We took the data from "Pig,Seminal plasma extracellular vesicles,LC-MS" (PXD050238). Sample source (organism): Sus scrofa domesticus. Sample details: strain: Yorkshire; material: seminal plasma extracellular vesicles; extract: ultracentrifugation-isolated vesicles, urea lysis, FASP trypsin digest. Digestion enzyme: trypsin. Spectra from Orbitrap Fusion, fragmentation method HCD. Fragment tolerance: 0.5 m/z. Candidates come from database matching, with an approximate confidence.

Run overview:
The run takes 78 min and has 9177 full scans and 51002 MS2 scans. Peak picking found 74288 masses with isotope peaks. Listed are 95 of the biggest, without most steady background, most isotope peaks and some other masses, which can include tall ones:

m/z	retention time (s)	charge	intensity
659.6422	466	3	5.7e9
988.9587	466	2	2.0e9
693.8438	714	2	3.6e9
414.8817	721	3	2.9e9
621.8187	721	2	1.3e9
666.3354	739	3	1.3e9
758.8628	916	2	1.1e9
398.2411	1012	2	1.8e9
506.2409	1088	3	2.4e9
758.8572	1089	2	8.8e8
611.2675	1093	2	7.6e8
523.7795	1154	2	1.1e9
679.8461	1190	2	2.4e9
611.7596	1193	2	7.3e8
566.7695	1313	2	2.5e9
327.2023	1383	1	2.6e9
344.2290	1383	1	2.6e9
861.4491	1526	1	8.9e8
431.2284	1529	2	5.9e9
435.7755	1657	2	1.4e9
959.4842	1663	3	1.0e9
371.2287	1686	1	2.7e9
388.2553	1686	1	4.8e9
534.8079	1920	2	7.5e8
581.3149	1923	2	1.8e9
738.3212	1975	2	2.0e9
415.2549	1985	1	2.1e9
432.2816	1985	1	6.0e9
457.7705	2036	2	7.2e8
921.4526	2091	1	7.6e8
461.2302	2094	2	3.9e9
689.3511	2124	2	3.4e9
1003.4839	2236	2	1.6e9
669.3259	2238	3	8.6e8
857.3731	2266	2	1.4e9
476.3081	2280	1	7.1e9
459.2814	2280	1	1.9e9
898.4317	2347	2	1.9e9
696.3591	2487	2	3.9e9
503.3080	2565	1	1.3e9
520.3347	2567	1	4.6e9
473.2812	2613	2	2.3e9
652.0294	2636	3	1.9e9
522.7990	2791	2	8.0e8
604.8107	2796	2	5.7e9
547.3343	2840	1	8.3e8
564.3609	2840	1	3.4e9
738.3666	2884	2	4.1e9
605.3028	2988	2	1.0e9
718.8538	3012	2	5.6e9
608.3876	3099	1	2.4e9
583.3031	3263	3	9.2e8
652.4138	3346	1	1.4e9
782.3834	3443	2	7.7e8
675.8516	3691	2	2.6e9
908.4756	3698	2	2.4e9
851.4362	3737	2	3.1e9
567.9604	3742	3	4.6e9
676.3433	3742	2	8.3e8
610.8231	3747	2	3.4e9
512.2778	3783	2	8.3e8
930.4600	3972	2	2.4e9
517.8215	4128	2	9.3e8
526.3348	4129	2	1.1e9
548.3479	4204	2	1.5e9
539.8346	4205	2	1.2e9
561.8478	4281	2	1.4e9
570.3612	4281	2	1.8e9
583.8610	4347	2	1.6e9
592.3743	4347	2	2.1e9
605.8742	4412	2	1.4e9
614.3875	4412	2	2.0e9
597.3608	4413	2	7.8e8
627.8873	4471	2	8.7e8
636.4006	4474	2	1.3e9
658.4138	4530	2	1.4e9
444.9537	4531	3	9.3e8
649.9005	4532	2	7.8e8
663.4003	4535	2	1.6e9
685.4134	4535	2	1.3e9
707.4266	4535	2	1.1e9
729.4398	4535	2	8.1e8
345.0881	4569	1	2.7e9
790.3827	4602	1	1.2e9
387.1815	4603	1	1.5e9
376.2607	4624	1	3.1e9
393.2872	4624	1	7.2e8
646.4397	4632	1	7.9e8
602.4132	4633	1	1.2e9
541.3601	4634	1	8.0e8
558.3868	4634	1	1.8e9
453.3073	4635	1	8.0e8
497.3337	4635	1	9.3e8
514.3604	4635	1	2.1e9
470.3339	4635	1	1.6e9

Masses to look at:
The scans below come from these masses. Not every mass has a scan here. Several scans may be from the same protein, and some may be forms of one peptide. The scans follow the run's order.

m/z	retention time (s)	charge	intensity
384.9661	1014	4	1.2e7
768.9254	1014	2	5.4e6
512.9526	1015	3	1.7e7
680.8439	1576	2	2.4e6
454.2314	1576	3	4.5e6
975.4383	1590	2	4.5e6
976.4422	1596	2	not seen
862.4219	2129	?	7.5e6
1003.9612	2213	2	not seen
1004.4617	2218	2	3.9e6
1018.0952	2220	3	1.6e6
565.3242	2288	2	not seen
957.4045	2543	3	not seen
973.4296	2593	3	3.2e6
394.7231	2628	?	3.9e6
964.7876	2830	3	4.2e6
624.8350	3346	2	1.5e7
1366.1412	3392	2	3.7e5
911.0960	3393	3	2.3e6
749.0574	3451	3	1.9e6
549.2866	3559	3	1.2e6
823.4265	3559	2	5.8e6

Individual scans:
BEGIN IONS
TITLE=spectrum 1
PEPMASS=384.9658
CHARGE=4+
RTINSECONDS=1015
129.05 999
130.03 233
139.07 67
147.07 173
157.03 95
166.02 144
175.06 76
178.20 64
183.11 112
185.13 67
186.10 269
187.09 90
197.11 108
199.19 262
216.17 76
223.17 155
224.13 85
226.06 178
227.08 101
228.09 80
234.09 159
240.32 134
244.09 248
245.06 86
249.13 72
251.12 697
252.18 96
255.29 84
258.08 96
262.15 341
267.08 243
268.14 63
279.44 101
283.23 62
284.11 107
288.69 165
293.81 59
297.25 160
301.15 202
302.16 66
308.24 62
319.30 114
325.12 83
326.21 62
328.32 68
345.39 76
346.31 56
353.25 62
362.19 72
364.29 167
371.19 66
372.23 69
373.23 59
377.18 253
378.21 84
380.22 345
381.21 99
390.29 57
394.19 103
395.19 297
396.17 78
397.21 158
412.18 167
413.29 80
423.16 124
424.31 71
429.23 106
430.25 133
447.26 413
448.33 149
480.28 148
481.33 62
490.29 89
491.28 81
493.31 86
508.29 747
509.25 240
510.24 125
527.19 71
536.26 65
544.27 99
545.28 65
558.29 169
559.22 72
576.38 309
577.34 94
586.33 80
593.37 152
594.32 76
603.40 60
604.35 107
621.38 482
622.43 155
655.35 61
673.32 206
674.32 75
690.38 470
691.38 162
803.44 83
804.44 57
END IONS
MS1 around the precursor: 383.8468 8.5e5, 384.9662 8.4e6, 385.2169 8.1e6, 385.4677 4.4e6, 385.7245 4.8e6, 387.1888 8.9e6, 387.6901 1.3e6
Call: LLHEQIINEGKDK
Confidence: confident
Source protein: Transmembrane channel-like protein (TMC5, A0A8D0YRW2)
Peak assignments: [(129.05, "y1-H2O"), (147.07, "y1"), (199.19, "a2"), (262.15, "y2"), (364.29, "b3"), (372.23, "y3-H2O"), (390.29, "y3"), (429.23, "y4-H2O"), (430.25, "y4-NH3"), (447.26, "y4"), (448.33, "y4 13C"), (493.31, "b4"), (558.29, "y5-H2O"), (559.22, "y5-H2O 13C"), (576.38, "y5"), (577.34, "y5 13C"), (603.40, "b5-H2O"), (604.35, "b5-NH3"), (621.38, "b5"), (622.43, "b5 13C"), (690.38, "y6"), (691.38, "y6 13C"), (803.44, "y7")]

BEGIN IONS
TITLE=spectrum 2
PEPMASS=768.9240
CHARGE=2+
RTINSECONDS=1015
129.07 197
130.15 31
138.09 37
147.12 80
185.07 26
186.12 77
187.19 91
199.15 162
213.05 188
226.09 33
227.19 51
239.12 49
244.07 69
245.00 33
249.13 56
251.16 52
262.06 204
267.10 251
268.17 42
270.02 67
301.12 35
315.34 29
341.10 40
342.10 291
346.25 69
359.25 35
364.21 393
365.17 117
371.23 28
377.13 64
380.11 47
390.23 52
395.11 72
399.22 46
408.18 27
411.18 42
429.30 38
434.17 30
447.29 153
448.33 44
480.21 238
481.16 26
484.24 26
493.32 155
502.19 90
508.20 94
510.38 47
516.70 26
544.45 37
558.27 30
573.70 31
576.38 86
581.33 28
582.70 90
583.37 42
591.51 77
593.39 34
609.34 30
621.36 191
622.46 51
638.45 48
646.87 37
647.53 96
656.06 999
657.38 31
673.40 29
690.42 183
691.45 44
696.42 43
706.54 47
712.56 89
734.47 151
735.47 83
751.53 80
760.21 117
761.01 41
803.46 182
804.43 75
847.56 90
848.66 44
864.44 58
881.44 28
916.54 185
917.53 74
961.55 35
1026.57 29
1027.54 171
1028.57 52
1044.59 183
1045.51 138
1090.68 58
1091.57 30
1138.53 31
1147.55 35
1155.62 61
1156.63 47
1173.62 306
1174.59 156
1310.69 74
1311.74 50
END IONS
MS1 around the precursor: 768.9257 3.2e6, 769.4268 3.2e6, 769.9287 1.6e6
The same neutral mass as scan 1, at another charge and at about the same time. The peaks in common include scan 1's b5, y1, y2, y3, y4, y5, y6 and y7.
Call: LLHEQIINEGKDK
Confidence: confident
Source protein: Transmembrane channel-like protein (TMC5, A0A8D0YRW2)
Peak assignments: [(129.07, "y1-H2O"), (147.12, "y1"), (199.15, "a2"), (227.19, "b2"), (262.06, "y2"), (346.25, "b3-H2O"), (364.21, "b3"), (365.17, "b3 13C"), (390.23, "y3"), (429.30, "y4-H2O"), (447.29, "y4"), (448.33, "y4 13C"), (493.32, "b4"), (558.27, "y5-H2O"), (576.38, "y5"), (593.39, "a5"), (621.36, "b5"), (622.46, "b5 13C"), (656.06, "y11^2"), (673.40, "y6-NH3"), (690.42, "y6"), (691.45, "y6 13C"), (712.56, "y12^2"), (734.47, "b6"), (735.47, "b6 13C"), (760.21, "p-H2O^2"), (803.46, "y7"), (804.43, "y7 13C"), (847.56, "b7"), (848.66, "b7 13C"), (916.54, "y8"), (917.53, "y8 13C"), (961.55, "b8"), (1026.57, "y9-H2O"), (1027.54, "y9-NH3"), (1028.57, "y9-NH3 13C"), (1044.59, "y9"), (1045.51, "y9 13C"), (1090.68, "b9"), (1091.57, "b9 13C"), (1147.55, "b10"), (1155.62, "y10-H2O"), (1173.62, "y10"), (1174.59, "y10 13C"), (1310.69, "y11"), (1311.74, "y11 13C")]

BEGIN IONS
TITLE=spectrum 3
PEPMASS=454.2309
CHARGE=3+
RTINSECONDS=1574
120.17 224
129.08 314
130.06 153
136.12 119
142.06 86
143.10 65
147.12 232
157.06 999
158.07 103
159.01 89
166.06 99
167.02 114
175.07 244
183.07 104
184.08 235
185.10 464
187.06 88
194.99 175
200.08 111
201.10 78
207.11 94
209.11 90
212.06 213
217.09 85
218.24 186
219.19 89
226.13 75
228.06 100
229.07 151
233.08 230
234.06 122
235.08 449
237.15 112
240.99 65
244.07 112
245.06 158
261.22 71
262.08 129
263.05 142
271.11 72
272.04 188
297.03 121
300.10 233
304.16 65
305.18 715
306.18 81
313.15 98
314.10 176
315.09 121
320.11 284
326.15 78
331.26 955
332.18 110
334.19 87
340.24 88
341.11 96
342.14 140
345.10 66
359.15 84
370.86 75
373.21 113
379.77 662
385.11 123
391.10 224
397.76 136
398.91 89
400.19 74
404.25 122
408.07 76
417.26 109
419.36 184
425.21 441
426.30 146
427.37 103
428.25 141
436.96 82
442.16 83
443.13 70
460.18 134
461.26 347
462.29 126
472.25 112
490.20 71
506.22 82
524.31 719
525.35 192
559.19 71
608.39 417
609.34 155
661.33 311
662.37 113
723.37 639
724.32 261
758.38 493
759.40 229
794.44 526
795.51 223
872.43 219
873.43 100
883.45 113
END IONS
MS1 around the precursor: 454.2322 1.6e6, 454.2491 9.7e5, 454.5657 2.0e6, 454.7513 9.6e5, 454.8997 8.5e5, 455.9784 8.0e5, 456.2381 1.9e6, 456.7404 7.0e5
Call: NNFINPHVYSR
Confidence: confident
Source protein: Transmembrane channel-like protein (TMC5, A0A8D0YRW2)
Peak assignments: [(120.17, "immonium F"), (136.12, "immonium Y"), (157.06, "y1-H2O"), (175.07, "y1"), (212.06, "b2-NH3"), (229.07, "b2"), (262.08, "y2"), (331.26, "y5^2"), (359.15, "b3-NH3"), (370.86, "y6-H2O^2"), (379.77, "y6^2"), (419.36, "b7^2"), (425.21, "y3"), (426.30, "y3 13C"), (436.96, "y7^2"), (461.26, "a4"), (472.25, "b4-NH3"), (506.22, "y4-H2O"), (524.31, "y4"), (525.35, "y4 13C"), (661.33, "y5"), (662.37, "y5 13C"), (758.38, "y6"), (759.40, "y6 13C"), (872.43, "y7"), (873.43, "y7 13C")]

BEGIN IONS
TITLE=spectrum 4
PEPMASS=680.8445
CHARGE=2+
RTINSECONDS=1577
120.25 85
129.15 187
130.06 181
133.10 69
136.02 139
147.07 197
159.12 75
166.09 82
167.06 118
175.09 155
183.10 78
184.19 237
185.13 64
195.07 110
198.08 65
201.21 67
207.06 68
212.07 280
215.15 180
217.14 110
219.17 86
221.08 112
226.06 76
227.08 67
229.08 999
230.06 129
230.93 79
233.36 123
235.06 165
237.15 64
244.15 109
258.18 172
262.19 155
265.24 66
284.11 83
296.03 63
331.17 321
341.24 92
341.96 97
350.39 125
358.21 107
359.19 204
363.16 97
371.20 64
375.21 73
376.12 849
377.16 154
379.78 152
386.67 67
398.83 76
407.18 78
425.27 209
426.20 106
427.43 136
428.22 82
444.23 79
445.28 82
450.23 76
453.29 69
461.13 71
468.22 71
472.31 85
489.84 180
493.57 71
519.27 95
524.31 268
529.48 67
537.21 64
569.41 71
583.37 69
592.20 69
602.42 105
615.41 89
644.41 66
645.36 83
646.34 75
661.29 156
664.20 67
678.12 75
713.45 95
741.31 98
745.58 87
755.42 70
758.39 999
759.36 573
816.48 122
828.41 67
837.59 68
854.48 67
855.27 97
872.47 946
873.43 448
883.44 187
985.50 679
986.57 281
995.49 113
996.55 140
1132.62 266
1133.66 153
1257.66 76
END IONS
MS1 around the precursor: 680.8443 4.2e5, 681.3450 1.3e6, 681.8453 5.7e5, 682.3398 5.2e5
The same neutral mass as scan 3, in a different charge state and at about the same time. Recurring here: that scan's y2, y3, y4, y5, y5^2, y6, y6^2 and y7.
Call: NNFINPHVYSR
Confidence: confident
Source protein: Transmembrane channel-like protein (TMC5, A0A8D0YRW2)
Peak assignments: [(136.02, "immonium Y"), (175.09, "y1"), (201.21, "a2"), (212.07, "b2-NH3"), (229.08, "b2"), (244.15, "y2-H2O"), (262.19, "y2"), (331.17, "y5^2"), (358.21, "b3-H2O"), (359.19, "b3-NH3"), (376.12, "b3"), (377.16, "b3 13C"), (379.78, "y6^2"), (407.18, "y3-H2O"), (425.27, "y3"), (472.31, "b4-NH3"), (524.31, "y4"), (644.41, "y5-NH3"), (661.29, "y5"), (758.39, "y6"), (759.36, "y6 13C"), (854.48, "y7-H2O"), (872.47, "y7"), (873.43, "y7 13C"), (985.50, "y8"), (986.57, "y8 13C"), (1132.62, "y9"), (1133.66, "y9 13C")]

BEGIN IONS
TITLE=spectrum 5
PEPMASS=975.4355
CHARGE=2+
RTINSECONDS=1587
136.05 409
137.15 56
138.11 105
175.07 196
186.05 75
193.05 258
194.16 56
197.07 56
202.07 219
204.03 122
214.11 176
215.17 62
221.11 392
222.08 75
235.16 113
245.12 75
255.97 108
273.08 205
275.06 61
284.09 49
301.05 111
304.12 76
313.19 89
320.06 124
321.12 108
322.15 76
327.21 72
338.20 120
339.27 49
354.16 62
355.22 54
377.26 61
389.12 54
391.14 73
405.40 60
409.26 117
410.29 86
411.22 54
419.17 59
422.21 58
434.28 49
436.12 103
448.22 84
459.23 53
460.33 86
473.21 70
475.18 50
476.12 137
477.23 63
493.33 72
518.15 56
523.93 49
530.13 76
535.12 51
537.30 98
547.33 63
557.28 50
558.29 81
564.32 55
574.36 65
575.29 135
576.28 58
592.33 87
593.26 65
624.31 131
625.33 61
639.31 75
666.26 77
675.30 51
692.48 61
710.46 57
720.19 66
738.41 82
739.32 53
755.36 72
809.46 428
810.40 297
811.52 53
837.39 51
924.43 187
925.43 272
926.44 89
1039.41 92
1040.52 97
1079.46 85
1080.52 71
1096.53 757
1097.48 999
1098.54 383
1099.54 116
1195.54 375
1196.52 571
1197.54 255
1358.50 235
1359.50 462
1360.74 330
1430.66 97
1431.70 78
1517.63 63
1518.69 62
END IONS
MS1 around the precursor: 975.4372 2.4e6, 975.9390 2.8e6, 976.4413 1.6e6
Call: GYVNSAYVGDDGQSQAYR
Confidence: confident
Source protein: a variant or close relative of Transmembrane channel-like protein (TMC5, A0A8D0YRW2)
Peak assignments: [(136.05, "immonium Y"), (175.07, "y1"), (193.05, "a2"), (221.11, "b2"), (320.06, "b3"), (338.20, "y2"), (391.14, "y3-H2O"), (409.26, "y3"), (434.28, "b4"), (493.33, "a5"), (537.30, "y4"), (564.32, "a6"), (574.36, "b6-H2O"), (575.29, "b6-NH3"), (576.28, "b6-NH3 13C"), (592.33, "b6"), (624.31, "y5"), (625.33, "y5 13C"), (738.41, "b7-NH3"), (755.36, "b7"), (809.46, "y7"), (837.39, "b8-NH3"), (924.43, "y8"), (1039.41, "y9"), (1079.46, "y10-NH3"), (1080.52, "y10-NH3 13C"), (1096.53, "y10"), (1195.54, "y11"), (1358.50, "y12")]

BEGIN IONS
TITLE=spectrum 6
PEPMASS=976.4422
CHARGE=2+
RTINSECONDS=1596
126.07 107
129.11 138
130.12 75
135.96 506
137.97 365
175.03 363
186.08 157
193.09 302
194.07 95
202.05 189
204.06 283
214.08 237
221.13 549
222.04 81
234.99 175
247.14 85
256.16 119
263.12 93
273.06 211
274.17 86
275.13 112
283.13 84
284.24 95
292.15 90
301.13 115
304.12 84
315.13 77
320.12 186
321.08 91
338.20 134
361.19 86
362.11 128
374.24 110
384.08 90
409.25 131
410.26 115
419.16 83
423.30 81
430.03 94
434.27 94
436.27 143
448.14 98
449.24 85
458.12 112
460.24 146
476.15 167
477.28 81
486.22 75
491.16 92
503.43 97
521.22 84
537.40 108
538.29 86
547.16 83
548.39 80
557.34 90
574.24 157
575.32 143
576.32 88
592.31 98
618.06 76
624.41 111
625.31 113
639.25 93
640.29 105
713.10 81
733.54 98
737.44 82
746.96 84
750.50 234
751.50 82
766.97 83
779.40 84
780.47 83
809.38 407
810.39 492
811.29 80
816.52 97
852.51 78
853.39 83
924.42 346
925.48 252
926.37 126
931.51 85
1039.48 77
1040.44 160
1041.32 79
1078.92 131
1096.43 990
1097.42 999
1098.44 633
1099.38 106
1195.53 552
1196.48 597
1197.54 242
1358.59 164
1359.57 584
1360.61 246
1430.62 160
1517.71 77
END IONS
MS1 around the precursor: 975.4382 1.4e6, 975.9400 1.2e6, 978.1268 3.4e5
Call: GYVNSAYVGDDGQSQAYR via the M+2 peak
Confidence: fairly confident
Source protein: a variant or close relative of Transmembrane channel-like protein (TMC5, A0A8D0YRW2)
Peak assignments: [(135.96, "immonium Y"), (175.03, "y1"), (193.09, "a2"), (221.13, "b2"), (292.15, "a3"), (320.12, "b3"), (338.20, "y2"), (409.25, "y3"), (434.27, "b4"), (521.22, "b5"), (537.40, "y4"), (574.24, "b6-H2O"), (592.31, "b6"), (624.41, "y5"), (809.38, "y7"), (924.42, "y8"), (925.48, "y8 13C"), (1039.48, "y9"), (1096.43, "y10"), (1195.53, "y11"), (1358.59, "y12")]

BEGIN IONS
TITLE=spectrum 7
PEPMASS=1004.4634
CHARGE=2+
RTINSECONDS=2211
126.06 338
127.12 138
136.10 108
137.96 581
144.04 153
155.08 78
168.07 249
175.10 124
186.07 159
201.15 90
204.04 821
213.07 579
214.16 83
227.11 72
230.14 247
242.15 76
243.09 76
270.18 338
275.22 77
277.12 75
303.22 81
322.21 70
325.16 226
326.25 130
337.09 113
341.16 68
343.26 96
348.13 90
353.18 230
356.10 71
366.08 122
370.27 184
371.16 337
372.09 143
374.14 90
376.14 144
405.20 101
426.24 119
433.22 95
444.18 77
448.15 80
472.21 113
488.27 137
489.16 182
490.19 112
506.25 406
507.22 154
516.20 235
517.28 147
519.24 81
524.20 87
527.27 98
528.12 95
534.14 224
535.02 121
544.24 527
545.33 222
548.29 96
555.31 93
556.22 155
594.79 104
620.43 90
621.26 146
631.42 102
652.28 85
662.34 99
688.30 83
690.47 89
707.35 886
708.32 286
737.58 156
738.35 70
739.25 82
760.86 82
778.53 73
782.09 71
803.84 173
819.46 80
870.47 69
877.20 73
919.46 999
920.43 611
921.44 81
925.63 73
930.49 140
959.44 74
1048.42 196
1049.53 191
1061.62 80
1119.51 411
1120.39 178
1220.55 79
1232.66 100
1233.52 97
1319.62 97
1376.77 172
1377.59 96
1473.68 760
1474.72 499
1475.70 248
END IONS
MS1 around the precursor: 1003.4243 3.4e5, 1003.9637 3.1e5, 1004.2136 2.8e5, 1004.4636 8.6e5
Call: TGPDYPGSLAEPDYPGSQR via the M+1 peak
Confidence: confident
Source protein: Transmembrane channel-like protein (TMC5, A0A8D0YRW2)
Peak assignments: [(136.10, "immonium Y"), (175.10, "y1"), (303.22, "y2"), (353.18, "b4-H2O"), (371.16, "b4"), (506.25, "a5"), (516.20, "b5-H2O"), (527.27, "y5-NH3"), (534.14, "b5"), (544.24, "y5"), (545.33, "y5 13C"), (688.30, "b7"), (707.35, "y6"), (708.32, "y6 13C"), (737.58, "y14^2"), (870.47, "b9-H2O"), (919.46, "y8"), (920.43, "y8 13C"), (959.44, "b10"), (1048.42, "y9"), (1119.51, "y10"), (1120.39, "y10 13C"), (1232.66, "y11"), (1233.52, "y11 13C"), (1319.62, "y12"), (1376.77, "y13"), (1377.59, "y13 13C"), (1473.68, "y14"), (1474.72, "y14 13C")]

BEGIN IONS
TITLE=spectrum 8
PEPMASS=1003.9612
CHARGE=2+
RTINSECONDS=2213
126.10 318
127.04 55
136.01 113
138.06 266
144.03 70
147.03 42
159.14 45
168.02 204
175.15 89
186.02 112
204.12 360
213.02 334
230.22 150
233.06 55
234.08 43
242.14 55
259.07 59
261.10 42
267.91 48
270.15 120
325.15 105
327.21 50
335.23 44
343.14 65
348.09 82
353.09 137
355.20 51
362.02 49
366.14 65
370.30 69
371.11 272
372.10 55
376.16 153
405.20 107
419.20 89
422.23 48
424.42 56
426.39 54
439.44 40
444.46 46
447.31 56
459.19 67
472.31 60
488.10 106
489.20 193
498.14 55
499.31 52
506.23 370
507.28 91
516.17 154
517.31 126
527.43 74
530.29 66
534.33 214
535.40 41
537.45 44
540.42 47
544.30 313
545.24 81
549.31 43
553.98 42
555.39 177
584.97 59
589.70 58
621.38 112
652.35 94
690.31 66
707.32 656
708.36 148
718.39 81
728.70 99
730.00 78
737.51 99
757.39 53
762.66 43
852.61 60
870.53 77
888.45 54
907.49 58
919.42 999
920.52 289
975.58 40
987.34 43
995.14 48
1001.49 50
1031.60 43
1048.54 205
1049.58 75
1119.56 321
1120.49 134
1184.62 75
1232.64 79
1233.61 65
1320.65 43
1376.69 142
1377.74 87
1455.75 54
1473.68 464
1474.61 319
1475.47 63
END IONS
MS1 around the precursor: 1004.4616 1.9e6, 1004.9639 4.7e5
Call: TGPDYPGSLAEPDYPGSQR
Confidence: confident
Source protein: Transmembrane channel-like protein (TMC5, A0A8D0YRW2)
Peak assignments: [(136.01, "immonium Y"), (159.14, "b2"), (175.15, "y1"), (343.14, "a4"), (353.09, "b4-H2O"), (371.11, "b4"), (372.10, "b4 13C"), (447.31, "y4"), (506.23, "a5"), (516.17, "b5-H2O"), (534.33, "b5"), (535.40, "b5 13C"), (544.30, "y5"), (545.24, "y5 13C"), (690.31, "y6-NH3"), (707.32, "y6"), (708.36, "y6 13C"), (737.51, "y14^2"), (757.39, "b8-H2O"), (870.53, "b9-H2O"), (888.45, "b9"), (919.42, "y8"), (920.52, "y8 13C"), (995.14, "p-H2O^2"), (1048.54, "y9"), (1049.58, "y9 13C"), (1119.56, "y10"), (1120.49, "y10 13C"), (1232.64, "y11"), (1233.61, "y11 13C"), (1376.69, "y13"), (1377.74, "y13 13C"), (1455.75, "y14-H2O"), (1473.68, "y14"), (1474.61, "y14 13C")]

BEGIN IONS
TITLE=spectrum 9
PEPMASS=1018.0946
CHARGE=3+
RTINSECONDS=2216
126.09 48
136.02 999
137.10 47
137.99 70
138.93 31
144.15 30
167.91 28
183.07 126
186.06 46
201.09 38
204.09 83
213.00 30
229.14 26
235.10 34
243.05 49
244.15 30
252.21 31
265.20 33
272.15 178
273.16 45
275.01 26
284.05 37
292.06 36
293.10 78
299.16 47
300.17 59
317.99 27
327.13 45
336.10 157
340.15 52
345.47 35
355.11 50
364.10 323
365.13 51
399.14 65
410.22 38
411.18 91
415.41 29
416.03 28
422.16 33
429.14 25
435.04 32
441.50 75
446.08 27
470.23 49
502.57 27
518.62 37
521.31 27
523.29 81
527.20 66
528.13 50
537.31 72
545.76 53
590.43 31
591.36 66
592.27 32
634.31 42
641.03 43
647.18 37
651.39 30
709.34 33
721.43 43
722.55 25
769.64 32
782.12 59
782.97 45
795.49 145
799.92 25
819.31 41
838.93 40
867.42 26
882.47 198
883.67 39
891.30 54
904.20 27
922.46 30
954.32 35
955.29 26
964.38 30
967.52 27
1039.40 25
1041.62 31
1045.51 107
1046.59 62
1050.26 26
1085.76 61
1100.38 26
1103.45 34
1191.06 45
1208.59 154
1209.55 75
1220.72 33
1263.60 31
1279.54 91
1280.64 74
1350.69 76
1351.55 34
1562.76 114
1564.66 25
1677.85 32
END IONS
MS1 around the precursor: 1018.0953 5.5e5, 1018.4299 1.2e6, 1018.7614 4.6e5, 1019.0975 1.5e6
Call: (ac)-SAYYQNNAYEEDPDAAYYSGSQNHPR
Confidence: confident
Source protein: Transmembrane channel-like protein (TMC5, A0A8D0YRW2)
Peak assignments: [(136.02, "immonium Y"), (183.07, "b2-H2O"), (201.09, "b2"), (272.15, "y2"), (336.10, "a3"), (364.10, "b3"), (365.13, "b3 13C"), (523.29, "y4"), (527.20, "b4"), (634.31, "y5-NH3"), (651.39, "y5"), (795.49, "y7"), (882.47, "y8"), (1045.51, "y9"), (1046.59, "y9 13C"), (1208.59, "y10"), (1209.55, "y10 13C"), (1263.60, "y22^2"), (1279.54, "y11"), (1280.64, "y11 13C"), (1350.69, "y12"), (1351.55, "y12 13C"), (1562.76, "y14"), (1677.85, "y15")]

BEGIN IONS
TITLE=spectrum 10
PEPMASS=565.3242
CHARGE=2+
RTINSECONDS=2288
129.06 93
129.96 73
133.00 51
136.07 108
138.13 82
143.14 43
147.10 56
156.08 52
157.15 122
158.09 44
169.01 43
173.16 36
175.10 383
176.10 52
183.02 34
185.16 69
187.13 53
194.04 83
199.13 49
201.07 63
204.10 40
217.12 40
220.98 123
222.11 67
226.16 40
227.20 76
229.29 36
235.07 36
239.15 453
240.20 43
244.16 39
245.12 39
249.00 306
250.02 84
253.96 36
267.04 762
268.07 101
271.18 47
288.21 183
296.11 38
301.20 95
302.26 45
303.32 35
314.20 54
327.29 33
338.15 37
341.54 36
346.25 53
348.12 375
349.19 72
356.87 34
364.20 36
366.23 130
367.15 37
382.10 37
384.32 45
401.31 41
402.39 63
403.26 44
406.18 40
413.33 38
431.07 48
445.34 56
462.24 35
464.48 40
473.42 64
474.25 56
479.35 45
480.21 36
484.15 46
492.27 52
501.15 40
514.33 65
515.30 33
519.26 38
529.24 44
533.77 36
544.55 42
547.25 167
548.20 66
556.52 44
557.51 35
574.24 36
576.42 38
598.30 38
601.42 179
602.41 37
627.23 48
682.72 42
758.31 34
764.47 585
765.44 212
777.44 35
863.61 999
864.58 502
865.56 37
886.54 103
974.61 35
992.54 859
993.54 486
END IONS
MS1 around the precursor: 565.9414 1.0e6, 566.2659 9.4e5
Call: HEVYSLLIR
Confidence: confident
Source protein: Transmembrane channel-like protein (TMC5, A0A8D0YRW2)
Peak assignments: [(136.07, "immonium Y"), (157.15, "y1-H2O"), (175.10, "y1"), (239.15, "a2"), (267.04, "b2"), (271.18, "y2-NH3"), (288.21, "y2"), (301.20, "y5^2"), (338.15, "a3"), (348.12, "b3-H2O"), (366.23, "b3"), (367.15, "b3 13C"), (401.31, "y3"), (514.33, "y4"), (529.24, "b4"), (598.30, "b5-H2O"), (601.42, "y5"), (602.41, "y5 13C"), (764.47, "y6"), (765.44, "y6 13C"), (863.61, "y7"), (864.58, "y7 13C"), (974.61, "y8-H2O"), (992.54, "y8"), (993.54, "y8 13C")]

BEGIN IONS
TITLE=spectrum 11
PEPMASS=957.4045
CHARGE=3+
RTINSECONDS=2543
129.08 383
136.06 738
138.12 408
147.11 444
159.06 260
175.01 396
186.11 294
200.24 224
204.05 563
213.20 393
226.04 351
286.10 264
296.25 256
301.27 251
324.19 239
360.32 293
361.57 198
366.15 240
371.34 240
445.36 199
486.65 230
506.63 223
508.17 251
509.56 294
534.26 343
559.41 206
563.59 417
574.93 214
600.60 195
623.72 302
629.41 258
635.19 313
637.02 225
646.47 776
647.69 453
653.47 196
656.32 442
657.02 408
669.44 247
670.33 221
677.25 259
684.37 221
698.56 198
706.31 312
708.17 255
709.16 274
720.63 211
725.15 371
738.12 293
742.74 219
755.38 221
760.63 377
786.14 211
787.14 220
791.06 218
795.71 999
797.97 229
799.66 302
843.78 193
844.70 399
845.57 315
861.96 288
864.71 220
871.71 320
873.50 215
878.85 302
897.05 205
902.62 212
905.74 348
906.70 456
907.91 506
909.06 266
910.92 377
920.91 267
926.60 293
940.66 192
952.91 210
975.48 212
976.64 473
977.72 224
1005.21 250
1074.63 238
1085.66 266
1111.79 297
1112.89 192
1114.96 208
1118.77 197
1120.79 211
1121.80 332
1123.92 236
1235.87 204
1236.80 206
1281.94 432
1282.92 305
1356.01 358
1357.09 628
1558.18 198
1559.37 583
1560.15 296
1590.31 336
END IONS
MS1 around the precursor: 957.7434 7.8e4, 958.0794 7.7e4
Call: HAPN(deam)LWGEPDYPGAEN(deam)GSSENPEMNR
Confidence: fairly confident
Source protein: Transmembrane channel-like protein (TMC5, A0A8D0YRW2)
Peak assignments: [(136.06, "immonium Y"), (629.41, "y5-NH3"), (646.47, "y5"), (720.63, "b6"), (738.12, "y14-H2O^2"), (760.63, "y6"), (795.71, "y15^2"), (906.70, "b8"), (976.64, "y8"), (977.72, "y8 13C"), (1118.77, "b10"), (1120.79, "y10"), (1235.87, "y11"), (1281.94, "b11"), (1282.92, "b11 13C")]

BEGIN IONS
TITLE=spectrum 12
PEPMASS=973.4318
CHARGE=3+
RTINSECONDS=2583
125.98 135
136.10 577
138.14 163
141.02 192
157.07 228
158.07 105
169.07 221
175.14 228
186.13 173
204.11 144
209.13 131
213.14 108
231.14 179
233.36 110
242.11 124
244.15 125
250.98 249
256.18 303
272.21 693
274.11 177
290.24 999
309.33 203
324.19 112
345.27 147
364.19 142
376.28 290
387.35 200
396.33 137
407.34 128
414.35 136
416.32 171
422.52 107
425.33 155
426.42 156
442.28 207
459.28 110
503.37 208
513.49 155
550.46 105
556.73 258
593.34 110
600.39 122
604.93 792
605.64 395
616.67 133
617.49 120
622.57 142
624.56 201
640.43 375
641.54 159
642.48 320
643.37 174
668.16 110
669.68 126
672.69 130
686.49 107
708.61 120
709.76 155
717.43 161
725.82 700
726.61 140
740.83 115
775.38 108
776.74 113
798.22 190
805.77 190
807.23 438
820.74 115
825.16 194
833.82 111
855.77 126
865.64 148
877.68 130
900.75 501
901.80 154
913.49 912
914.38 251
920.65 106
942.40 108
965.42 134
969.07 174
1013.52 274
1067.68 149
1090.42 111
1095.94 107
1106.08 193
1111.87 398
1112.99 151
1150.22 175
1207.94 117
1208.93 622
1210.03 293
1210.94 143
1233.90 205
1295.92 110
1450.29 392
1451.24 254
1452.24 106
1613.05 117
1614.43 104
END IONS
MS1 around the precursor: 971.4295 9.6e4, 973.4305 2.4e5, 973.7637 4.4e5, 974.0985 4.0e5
Call: SSDYPASWAEPDYPGSPPNPYHSGPSR
Confidence: confident
Source protein: Transmembrane channel-like protein (TMC5, A0A8D0YRW2)
Peak assignments: [(136.10, "immonium Y"), (175.14, "b2 or y1"), (272.21, "b3-H2O"), (290.24, "b3"), (416.32, "y4"), (503.37, "y5"), (550.46, "b5"), (604.93, "y11^2"), (640.43, "y6"), (641.54, "y6 13C"), (708.61, "b7"), (725.82, "y14^2"), (807.23, "y15^2"), (900.75, "y8"), (901.80, "y8 13C"), (965.42, "b9"), (1106.08, "y20^2"), (1111.87, "y10"), (1112.99, "y10 13C"), (1208.93, "b22^2 or y11"), (1233.90, "y23^2"), (1295.92, "y12"), (1613.05, "y15")]

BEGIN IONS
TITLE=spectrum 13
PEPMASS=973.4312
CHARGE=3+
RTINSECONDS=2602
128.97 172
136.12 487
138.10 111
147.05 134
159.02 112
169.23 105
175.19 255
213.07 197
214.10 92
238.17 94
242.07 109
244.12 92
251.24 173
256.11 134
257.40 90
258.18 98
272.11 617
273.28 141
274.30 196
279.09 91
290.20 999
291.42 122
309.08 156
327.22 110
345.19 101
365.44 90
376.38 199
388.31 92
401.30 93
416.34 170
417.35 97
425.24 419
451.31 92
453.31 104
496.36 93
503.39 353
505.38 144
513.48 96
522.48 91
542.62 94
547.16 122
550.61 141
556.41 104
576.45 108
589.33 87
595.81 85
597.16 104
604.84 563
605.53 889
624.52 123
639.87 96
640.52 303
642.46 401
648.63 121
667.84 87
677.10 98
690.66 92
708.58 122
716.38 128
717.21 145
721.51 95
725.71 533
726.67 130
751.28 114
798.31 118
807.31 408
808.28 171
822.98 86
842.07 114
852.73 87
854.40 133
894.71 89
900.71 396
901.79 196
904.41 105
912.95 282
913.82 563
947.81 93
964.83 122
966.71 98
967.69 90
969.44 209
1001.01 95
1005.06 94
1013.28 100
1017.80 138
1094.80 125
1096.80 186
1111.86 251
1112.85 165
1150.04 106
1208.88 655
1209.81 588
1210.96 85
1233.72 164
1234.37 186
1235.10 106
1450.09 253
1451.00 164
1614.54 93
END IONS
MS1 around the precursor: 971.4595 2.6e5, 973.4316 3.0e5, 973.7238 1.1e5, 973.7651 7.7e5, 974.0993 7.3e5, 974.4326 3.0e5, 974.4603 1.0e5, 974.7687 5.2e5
The same precursor as scan 12 and at about the same time. The peaks in common include that scan's y5, y6, y8, y10, y11^2, y14^2, y15^2 and y23^2.
Call: SSDYPASWAEPDYPGSPPNPYHSGPSR
Confidence: confident
Source protein: Transmembrane channel-like protein (TMC5, A0A8D0YRW2)
Peak assignments: [(136.12, "immonium Y"), (175.19, "b2 or y1"), (290.20, "b3"), (416.34, "y4"), (453.31, "b4"), (503.39, "y5"), (604.84, "y11^2"), (640.52, "y6"), (648.63, "y12^2"), (677.10, "y13^2"), (708.58, "b7"), (725.71, "y14^2"), (807.31, "y15^2"), (894.71, "b8"), (900.71, "y8"), (901.79, "y8 13C"), (1013.28, "y19^2"), (1094.80, "b10 or y10-NH3"), (1111.86, "y10"), (1112.85, "y10 13C"), (1208.88, "y11 or b22^2"), (1233.72, "y23^2")]

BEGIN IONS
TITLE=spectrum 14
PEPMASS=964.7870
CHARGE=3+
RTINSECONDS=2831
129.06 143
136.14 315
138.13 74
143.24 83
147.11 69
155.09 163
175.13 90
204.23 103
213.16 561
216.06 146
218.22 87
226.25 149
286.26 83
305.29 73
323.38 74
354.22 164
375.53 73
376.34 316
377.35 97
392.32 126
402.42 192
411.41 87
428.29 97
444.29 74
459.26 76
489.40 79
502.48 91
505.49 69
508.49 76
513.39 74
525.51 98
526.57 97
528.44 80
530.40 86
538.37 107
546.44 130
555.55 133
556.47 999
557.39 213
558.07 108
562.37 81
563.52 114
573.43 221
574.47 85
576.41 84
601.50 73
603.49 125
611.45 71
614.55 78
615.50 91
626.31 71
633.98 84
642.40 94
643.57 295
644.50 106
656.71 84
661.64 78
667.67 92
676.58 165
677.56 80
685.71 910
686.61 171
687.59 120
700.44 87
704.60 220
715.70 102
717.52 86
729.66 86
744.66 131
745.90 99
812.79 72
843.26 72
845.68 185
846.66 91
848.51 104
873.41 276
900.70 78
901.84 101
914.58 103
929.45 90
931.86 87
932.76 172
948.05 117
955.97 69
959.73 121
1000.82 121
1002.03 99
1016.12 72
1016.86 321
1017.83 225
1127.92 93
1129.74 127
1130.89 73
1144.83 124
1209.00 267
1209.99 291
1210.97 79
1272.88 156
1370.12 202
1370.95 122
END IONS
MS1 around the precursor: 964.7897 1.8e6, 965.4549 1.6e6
Call: TNPDYLGSLGEPDYPGAQGNTTSPGPSAK via the M+1 peak
Confidence: confident
Source protein: Transmembrane channel-like protein (TMC5, A0A8D0YRW2)
Peak assignments: [(136.14, "immonium Y"), (218.22, "y2"), (305.29, "y3"), (402.42, "y4"), (411.41, "b4-NH3"), (428.29, "b4"), (556.47, "y6"), (557.39, "y6 13C"), (643.57, "y7"), (644.50, "y7 13C"), (676.58, "a6 or y15-H2O^2"), (685.71, "y15^2"), (704.60, "b6"), (744.66, "y8"), (845.68, "y9"), (846.66, "y9 13C"), (848.51, "b8"), (959.73, "y10"), (1016.86, "y11"), (1017.83, "y11 13C"), (1129.74, "b11-H2O"), (1130.89, "b11-H2O 13C"), (1144.83, "y12"), (1272.88, "y14")]

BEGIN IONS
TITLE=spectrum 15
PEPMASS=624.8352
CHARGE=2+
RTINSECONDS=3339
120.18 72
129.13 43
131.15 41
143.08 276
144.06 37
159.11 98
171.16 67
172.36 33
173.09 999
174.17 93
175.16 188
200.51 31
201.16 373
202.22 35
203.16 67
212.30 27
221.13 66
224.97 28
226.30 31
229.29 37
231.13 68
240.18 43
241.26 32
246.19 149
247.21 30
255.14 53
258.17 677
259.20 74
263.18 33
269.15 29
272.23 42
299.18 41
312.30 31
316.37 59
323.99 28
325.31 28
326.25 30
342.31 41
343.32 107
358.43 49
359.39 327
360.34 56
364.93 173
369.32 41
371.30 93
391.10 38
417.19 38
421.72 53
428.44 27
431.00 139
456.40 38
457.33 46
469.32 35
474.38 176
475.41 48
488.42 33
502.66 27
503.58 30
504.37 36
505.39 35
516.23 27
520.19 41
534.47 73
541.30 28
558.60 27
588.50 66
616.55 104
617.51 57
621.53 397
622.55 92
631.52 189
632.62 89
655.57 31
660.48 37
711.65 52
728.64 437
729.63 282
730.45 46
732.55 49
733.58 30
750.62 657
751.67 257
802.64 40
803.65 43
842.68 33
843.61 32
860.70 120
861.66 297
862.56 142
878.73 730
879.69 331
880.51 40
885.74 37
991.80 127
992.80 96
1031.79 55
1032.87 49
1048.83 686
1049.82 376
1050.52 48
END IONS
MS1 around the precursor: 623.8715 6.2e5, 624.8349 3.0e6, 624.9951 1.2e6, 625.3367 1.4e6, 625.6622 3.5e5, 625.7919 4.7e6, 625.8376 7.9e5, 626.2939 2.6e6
Call: SLGLQEFDIAR
Confidence: confident
Source protein: Transmembrane channel-like protein (TMC5, A0A8D0YRW2)
Peak assignments: [(120.18, "immonium F"), (173.09, "a2"), (175.16, "y1"), (201.16, "b2"), (229.29, "y2-NH3"), (240.18, "b3-H2O"), (246.19, "y2"), (258.17, "b3"), (342.31, "y3-NH3"), (343.32, "a4"), (359.39, "y3"), (360.34, "y3 13C"), (371.30, "b4"), (431.00, "y7-H2O^2"), (456.40, "y4-H2O"), (457.33, "y4-NH3"), (474.38, "y4"), (475.41, "y4 13C"), (621.53, "y5"), (622.55, "y5 13C"), (732.55, "y6-H2O"), (750.62, "y6"), (751.67, "y6 13C"), (860.70, "y7-H2O"), (861.66, "y7-NH3"), (862.56, "y7-NH3 13C"), (878.73, "y7"), (879.69, "y7 13C"), (991.80, "y8"), (992.80, "y8 13C"), (1048.83, "y9"), (1049.82, "y9 13C")]

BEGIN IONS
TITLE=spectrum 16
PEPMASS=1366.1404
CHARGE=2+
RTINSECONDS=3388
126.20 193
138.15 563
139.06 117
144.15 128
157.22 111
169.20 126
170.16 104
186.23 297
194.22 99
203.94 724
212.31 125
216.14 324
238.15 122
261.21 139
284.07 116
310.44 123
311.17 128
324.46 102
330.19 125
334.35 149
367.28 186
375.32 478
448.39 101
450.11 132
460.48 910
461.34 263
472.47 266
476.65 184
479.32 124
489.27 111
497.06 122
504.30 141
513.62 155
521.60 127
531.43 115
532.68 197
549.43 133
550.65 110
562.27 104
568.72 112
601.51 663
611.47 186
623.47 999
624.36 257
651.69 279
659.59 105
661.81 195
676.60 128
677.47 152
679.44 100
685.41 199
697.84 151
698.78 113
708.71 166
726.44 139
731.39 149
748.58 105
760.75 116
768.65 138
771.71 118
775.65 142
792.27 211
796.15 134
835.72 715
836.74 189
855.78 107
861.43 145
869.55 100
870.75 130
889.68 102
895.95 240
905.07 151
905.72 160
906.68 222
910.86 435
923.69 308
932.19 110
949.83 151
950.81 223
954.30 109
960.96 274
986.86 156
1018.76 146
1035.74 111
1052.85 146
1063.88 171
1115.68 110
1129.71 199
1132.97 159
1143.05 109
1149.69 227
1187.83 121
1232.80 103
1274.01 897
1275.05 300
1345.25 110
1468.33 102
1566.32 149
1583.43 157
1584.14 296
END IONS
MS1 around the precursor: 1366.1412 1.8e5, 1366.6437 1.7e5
Call: GYLNTPNYPEPPDPLNNPDYPSTR
Confidence: confident
Source protein: Transmembrane channel-like protein (TMC5, A0A8D0YRW2)
Peak assignments: [(157.22, "y1-H2O"), (334.35, "b3"), (448.39, "b4"), (460.48, "y4"), (461.34, "y4 13C"), (531.43, "b5-H2O"), (549.43, "b5"), (623.47, "y5"), (624.36, "y5 13C"), (760.75, "b7"), (792.27, "y14^2"), (835.72, "y7"), (836.74, "y7 13C"), (905.72, "b8-H2O"), (906.68, "b8-NH3"), (923.69, "b8"), (949.83, "y8"), (986.86, "y17^2"), (1063.88, "y9"), (1149.69, "b10"), (1274.01, "y11"), (1275.05, "y11 13C")]

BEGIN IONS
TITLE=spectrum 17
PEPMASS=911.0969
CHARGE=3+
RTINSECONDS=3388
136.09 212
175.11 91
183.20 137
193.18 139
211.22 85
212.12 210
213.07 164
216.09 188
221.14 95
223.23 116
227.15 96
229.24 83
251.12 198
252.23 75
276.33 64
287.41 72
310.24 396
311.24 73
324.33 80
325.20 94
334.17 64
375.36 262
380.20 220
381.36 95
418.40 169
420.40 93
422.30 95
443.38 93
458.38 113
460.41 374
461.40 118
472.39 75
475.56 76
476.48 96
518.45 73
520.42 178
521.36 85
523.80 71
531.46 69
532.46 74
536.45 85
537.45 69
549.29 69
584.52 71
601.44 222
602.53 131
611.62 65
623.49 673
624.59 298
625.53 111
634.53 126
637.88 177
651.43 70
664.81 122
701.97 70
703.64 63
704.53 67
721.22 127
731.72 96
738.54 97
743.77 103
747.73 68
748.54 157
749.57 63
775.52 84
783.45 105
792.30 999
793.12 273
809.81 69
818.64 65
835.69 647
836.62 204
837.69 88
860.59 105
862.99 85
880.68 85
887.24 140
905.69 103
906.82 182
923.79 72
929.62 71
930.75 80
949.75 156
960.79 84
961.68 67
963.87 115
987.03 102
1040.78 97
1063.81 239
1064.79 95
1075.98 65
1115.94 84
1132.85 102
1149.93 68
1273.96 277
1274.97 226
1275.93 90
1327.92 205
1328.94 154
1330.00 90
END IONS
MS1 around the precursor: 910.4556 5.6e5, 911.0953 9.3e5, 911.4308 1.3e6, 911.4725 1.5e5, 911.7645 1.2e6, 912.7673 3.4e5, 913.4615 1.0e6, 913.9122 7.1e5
The same neutral mass as scan 16, in a different charge state and at about the same time. Recurring here: scan 16's b10, y4, y5, y7, y8, y9, y11 and y14^2.
Call: GYLNTPNYPEPPDPLNNPDYPSTR
Confidence: confident
Source protein: Transmembrane channel-like protein (TMC5, A0A8D0YRW2)
Peak assignments: [(221.14, "b2"), (276.33, "y2"), (460.41, "y4"), (461.40, "y4 13C"), (475.56, "y8^2"), (531.46, "b5-H2O"), (623.49, "y5"), (624.59, "y5 13C"), (721.22, "b13-H2O^2"), (738.54, "y6"), (743.77, "y13^2"), (792.30, "y14^2"), (818.64, "y7-NH3"), (835.69, "y7"), (836.62, "y7 13C"), (923.79, "b8"), (949.75, "y8"), (1063.81, "y9"), (1064.79, "y9 13C"), (1149.93, "b10"), (1273.96, "y11"), (1274.97, "y11 13C")]

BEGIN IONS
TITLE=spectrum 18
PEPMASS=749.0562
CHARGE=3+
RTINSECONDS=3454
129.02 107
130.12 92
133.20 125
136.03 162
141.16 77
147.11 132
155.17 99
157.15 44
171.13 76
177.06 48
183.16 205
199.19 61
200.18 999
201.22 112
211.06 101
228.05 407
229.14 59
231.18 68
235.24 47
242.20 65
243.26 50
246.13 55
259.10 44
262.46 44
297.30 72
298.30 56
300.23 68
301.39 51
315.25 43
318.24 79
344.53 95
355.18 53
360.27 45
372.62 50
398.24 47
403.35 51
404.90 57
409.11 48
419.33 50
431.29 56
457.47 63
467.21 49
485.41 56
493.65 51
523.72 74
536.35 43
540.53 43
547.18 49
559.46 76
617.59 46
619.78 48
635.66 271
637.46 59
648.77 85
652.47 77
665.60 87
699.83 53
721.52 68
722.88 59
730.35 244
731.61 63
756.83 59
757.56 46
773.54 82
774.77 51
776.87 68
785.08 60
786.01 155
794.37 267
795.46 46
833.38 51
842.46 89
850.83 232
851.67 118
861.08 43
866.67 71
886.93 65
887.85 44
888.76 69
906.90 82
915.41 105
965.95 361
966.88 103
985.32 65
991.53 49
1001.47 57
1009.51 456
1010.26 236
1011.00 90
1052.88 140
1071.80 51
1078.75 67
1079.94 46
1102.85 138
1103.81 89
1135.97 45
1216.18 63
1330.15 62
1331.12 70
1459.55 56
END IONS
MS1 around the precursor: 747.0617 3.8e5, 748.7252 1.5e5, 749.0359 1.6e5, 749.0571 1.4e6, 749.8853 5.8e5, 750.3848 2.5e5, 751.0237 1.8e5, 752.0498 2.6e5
Call: NLSTEIQEN(deam)LSEIRQENVK
Confidence: tentative
Lower-ranked matches: NLSTEIQENLSEIRQENVK via the M+1 peak (doubtful); NLSTEIQ(deam)ENLSEIRQENVK (doubtful)
Source protein: Transmembrane channel-like protein (TMC5, A0A8D0YRW2), if the peptide is right
Peak assignments (best match): [(129.02, "y1-H2O"), (147.11, "y1"), (200.18, "a2"), (211.06, "b2-NH3"), (228.05, "b2"), (246.13, "y2"), (315.25, "b3"), (360.27, "y3"), (398.24, "b4-H2O"), (665.60, "y11^2"), (730.35, "y12^2"), (773.54, "y6"), (794.37, "y13^2"), (850.83, "y14^2"), (906.90, "y15-NH3^2 or y15-H2O^2"), (915.41, "b8 or y15^2"), (965.95, "y16^2"), (1009.51, "y17^2")]

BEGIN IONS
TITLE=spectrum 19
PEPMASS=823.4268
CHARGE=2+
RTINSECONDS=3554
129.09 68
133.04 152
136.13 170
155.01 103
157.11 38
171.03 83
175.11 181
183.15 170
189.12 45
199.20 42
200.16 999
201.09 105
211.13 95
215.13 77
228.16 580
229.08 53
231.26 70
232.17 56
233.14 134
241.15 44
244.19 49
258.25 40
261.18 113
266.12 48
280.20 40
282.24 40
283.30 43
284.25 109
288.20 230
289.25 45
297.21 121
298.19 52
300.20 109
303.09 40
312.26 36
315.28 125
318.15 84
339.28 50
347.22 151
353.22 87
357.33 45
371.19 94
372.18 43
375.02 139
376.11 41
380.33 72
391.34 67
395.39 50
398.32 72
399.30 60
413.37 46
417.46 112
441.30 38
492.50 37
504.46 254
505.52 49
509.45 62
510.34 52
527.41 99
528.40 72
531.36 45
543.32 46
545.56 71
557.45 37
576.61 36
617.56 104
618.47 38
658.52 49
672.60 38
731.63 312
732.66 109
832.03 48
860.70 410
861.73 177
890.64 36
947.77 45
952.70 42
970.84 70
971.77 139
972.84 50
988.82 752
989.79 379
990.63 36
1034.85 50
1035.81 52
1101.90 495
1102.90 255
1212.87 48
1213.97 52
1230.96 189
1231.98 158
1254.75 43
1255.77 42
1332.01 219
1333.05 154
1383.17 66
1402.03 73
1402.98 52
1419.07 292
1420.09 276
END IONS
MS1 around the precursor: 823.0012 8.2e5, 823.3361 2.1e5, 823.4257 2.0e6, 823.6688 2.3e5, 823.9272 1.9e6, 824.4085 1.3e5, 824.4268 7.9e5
Call: NLSTEIQENLSEIR
Confidence: confident
Source protein: Transmembrane channel-like protein (TMC5, A0A8D0YRW2)
Peak assignments: [(175.11, "y1"), (200.16, "a2"), (228.16, "b2"), (288.20, "y2"), (297.21, "b3-H2O"), (315.28, "b3"), (398.32, "b4-H2O"), (417.46, "y3"), (504.46, "y4"), (505.52, "y4 13C"), (527.41, "b5-H2O"), (545.56, "b5"), (617.56, "y5"), (618.47, "y5 13C"), (658.52, "b6"), (731.63, "y6"), (732.66, "y6 13C"), (860.70, "y7"), (861.73, "y7 13C"), (970.84, "y8-H2O"), (971.77, "y8-NH3"), (972.84, "y8-NH3 13C"), (988.82, "y8"), (989.79, "y8 13C"), (1101.90, "y9"), (1102.90, "y9 13C"), (1230.96, "y10"), (1231.98, "y10 13C"), (1332.01, "y11"), (1333.05, "y11 13C"), (1419.07, "y12"), (1420.09, "y12 13C")]

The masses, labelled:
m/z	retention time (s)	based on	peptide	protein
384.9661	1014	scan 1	LLHEQIINEGKDK	TMC5
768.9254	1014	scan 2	LLHEQIINEGKDK	TMC5
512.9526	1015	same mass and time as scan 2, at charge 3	LLHEQIINEGKDK	TMC5
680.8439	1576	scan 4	NNFINPHVYSR	TMC5
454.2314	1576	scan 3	NNFINPHVYSR	TMC5
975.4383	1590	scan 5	GYVNSAYVGDDGQSQAYR	a variant or close relative of TMC5
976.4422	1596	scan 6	GYVNSAYVGDDGQSQAYR via the M+2 peak	a variant or close relative of TMC5
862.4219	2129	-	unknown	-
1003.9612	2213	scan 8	TGPDYPGSLAEPDYPGSQR	TMC5
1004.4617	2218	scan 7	TGPDYPGSLAEPDYPGSQR via the M+1 peak	TMC5
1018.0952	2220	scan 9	(ac)-SAYYQNNAYEEDPDAAYYSGSQNHPR	TMC5
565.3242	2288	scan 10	HEVYSLLIR	TMC5
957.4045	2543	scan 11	HAPN(deam)LWGEPDYPGAEN(deam)GSSENPEMNR	TMC5
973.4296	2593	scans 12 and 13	SSDYPASWAEPDYPGSPPNPYHSGPSR	TMC5
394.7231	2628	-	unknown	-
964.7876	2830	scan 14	TNPDYLGSLGEPDYPGAQGNTTSPGPSAK via the M+1 peak	TMC5
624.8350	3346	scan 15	SLGLQEFDIAR	TMC5
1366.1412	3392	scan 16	GYLNTPNYPEPPDPLNNPDYPSTR	TMC5
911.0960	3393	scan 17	GYLNTPNYPEPPDPLNNPDYPSTR	TMC5
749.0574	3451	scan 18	NLSTEIQEN(deam)LSEIRQENVK (uncertain)	TMC5, if the peptide is right
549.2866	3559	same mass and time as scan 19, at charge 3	NLSTEIQENLSEIR	TMC5
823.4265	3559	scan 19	NLSTEIQENLSEIR	TMC5

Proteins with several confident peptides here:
- Scans 1, 2, 3, 4, 5, 6, 7, 8, 9, 10, 11, 12, 13, 14, 15, 16, 17 and 19: 12 peptides of Transmembrane channel-like protein (TMC5, A0A8D0YRW2) or of its close relatives. Scan 18 may belong here too.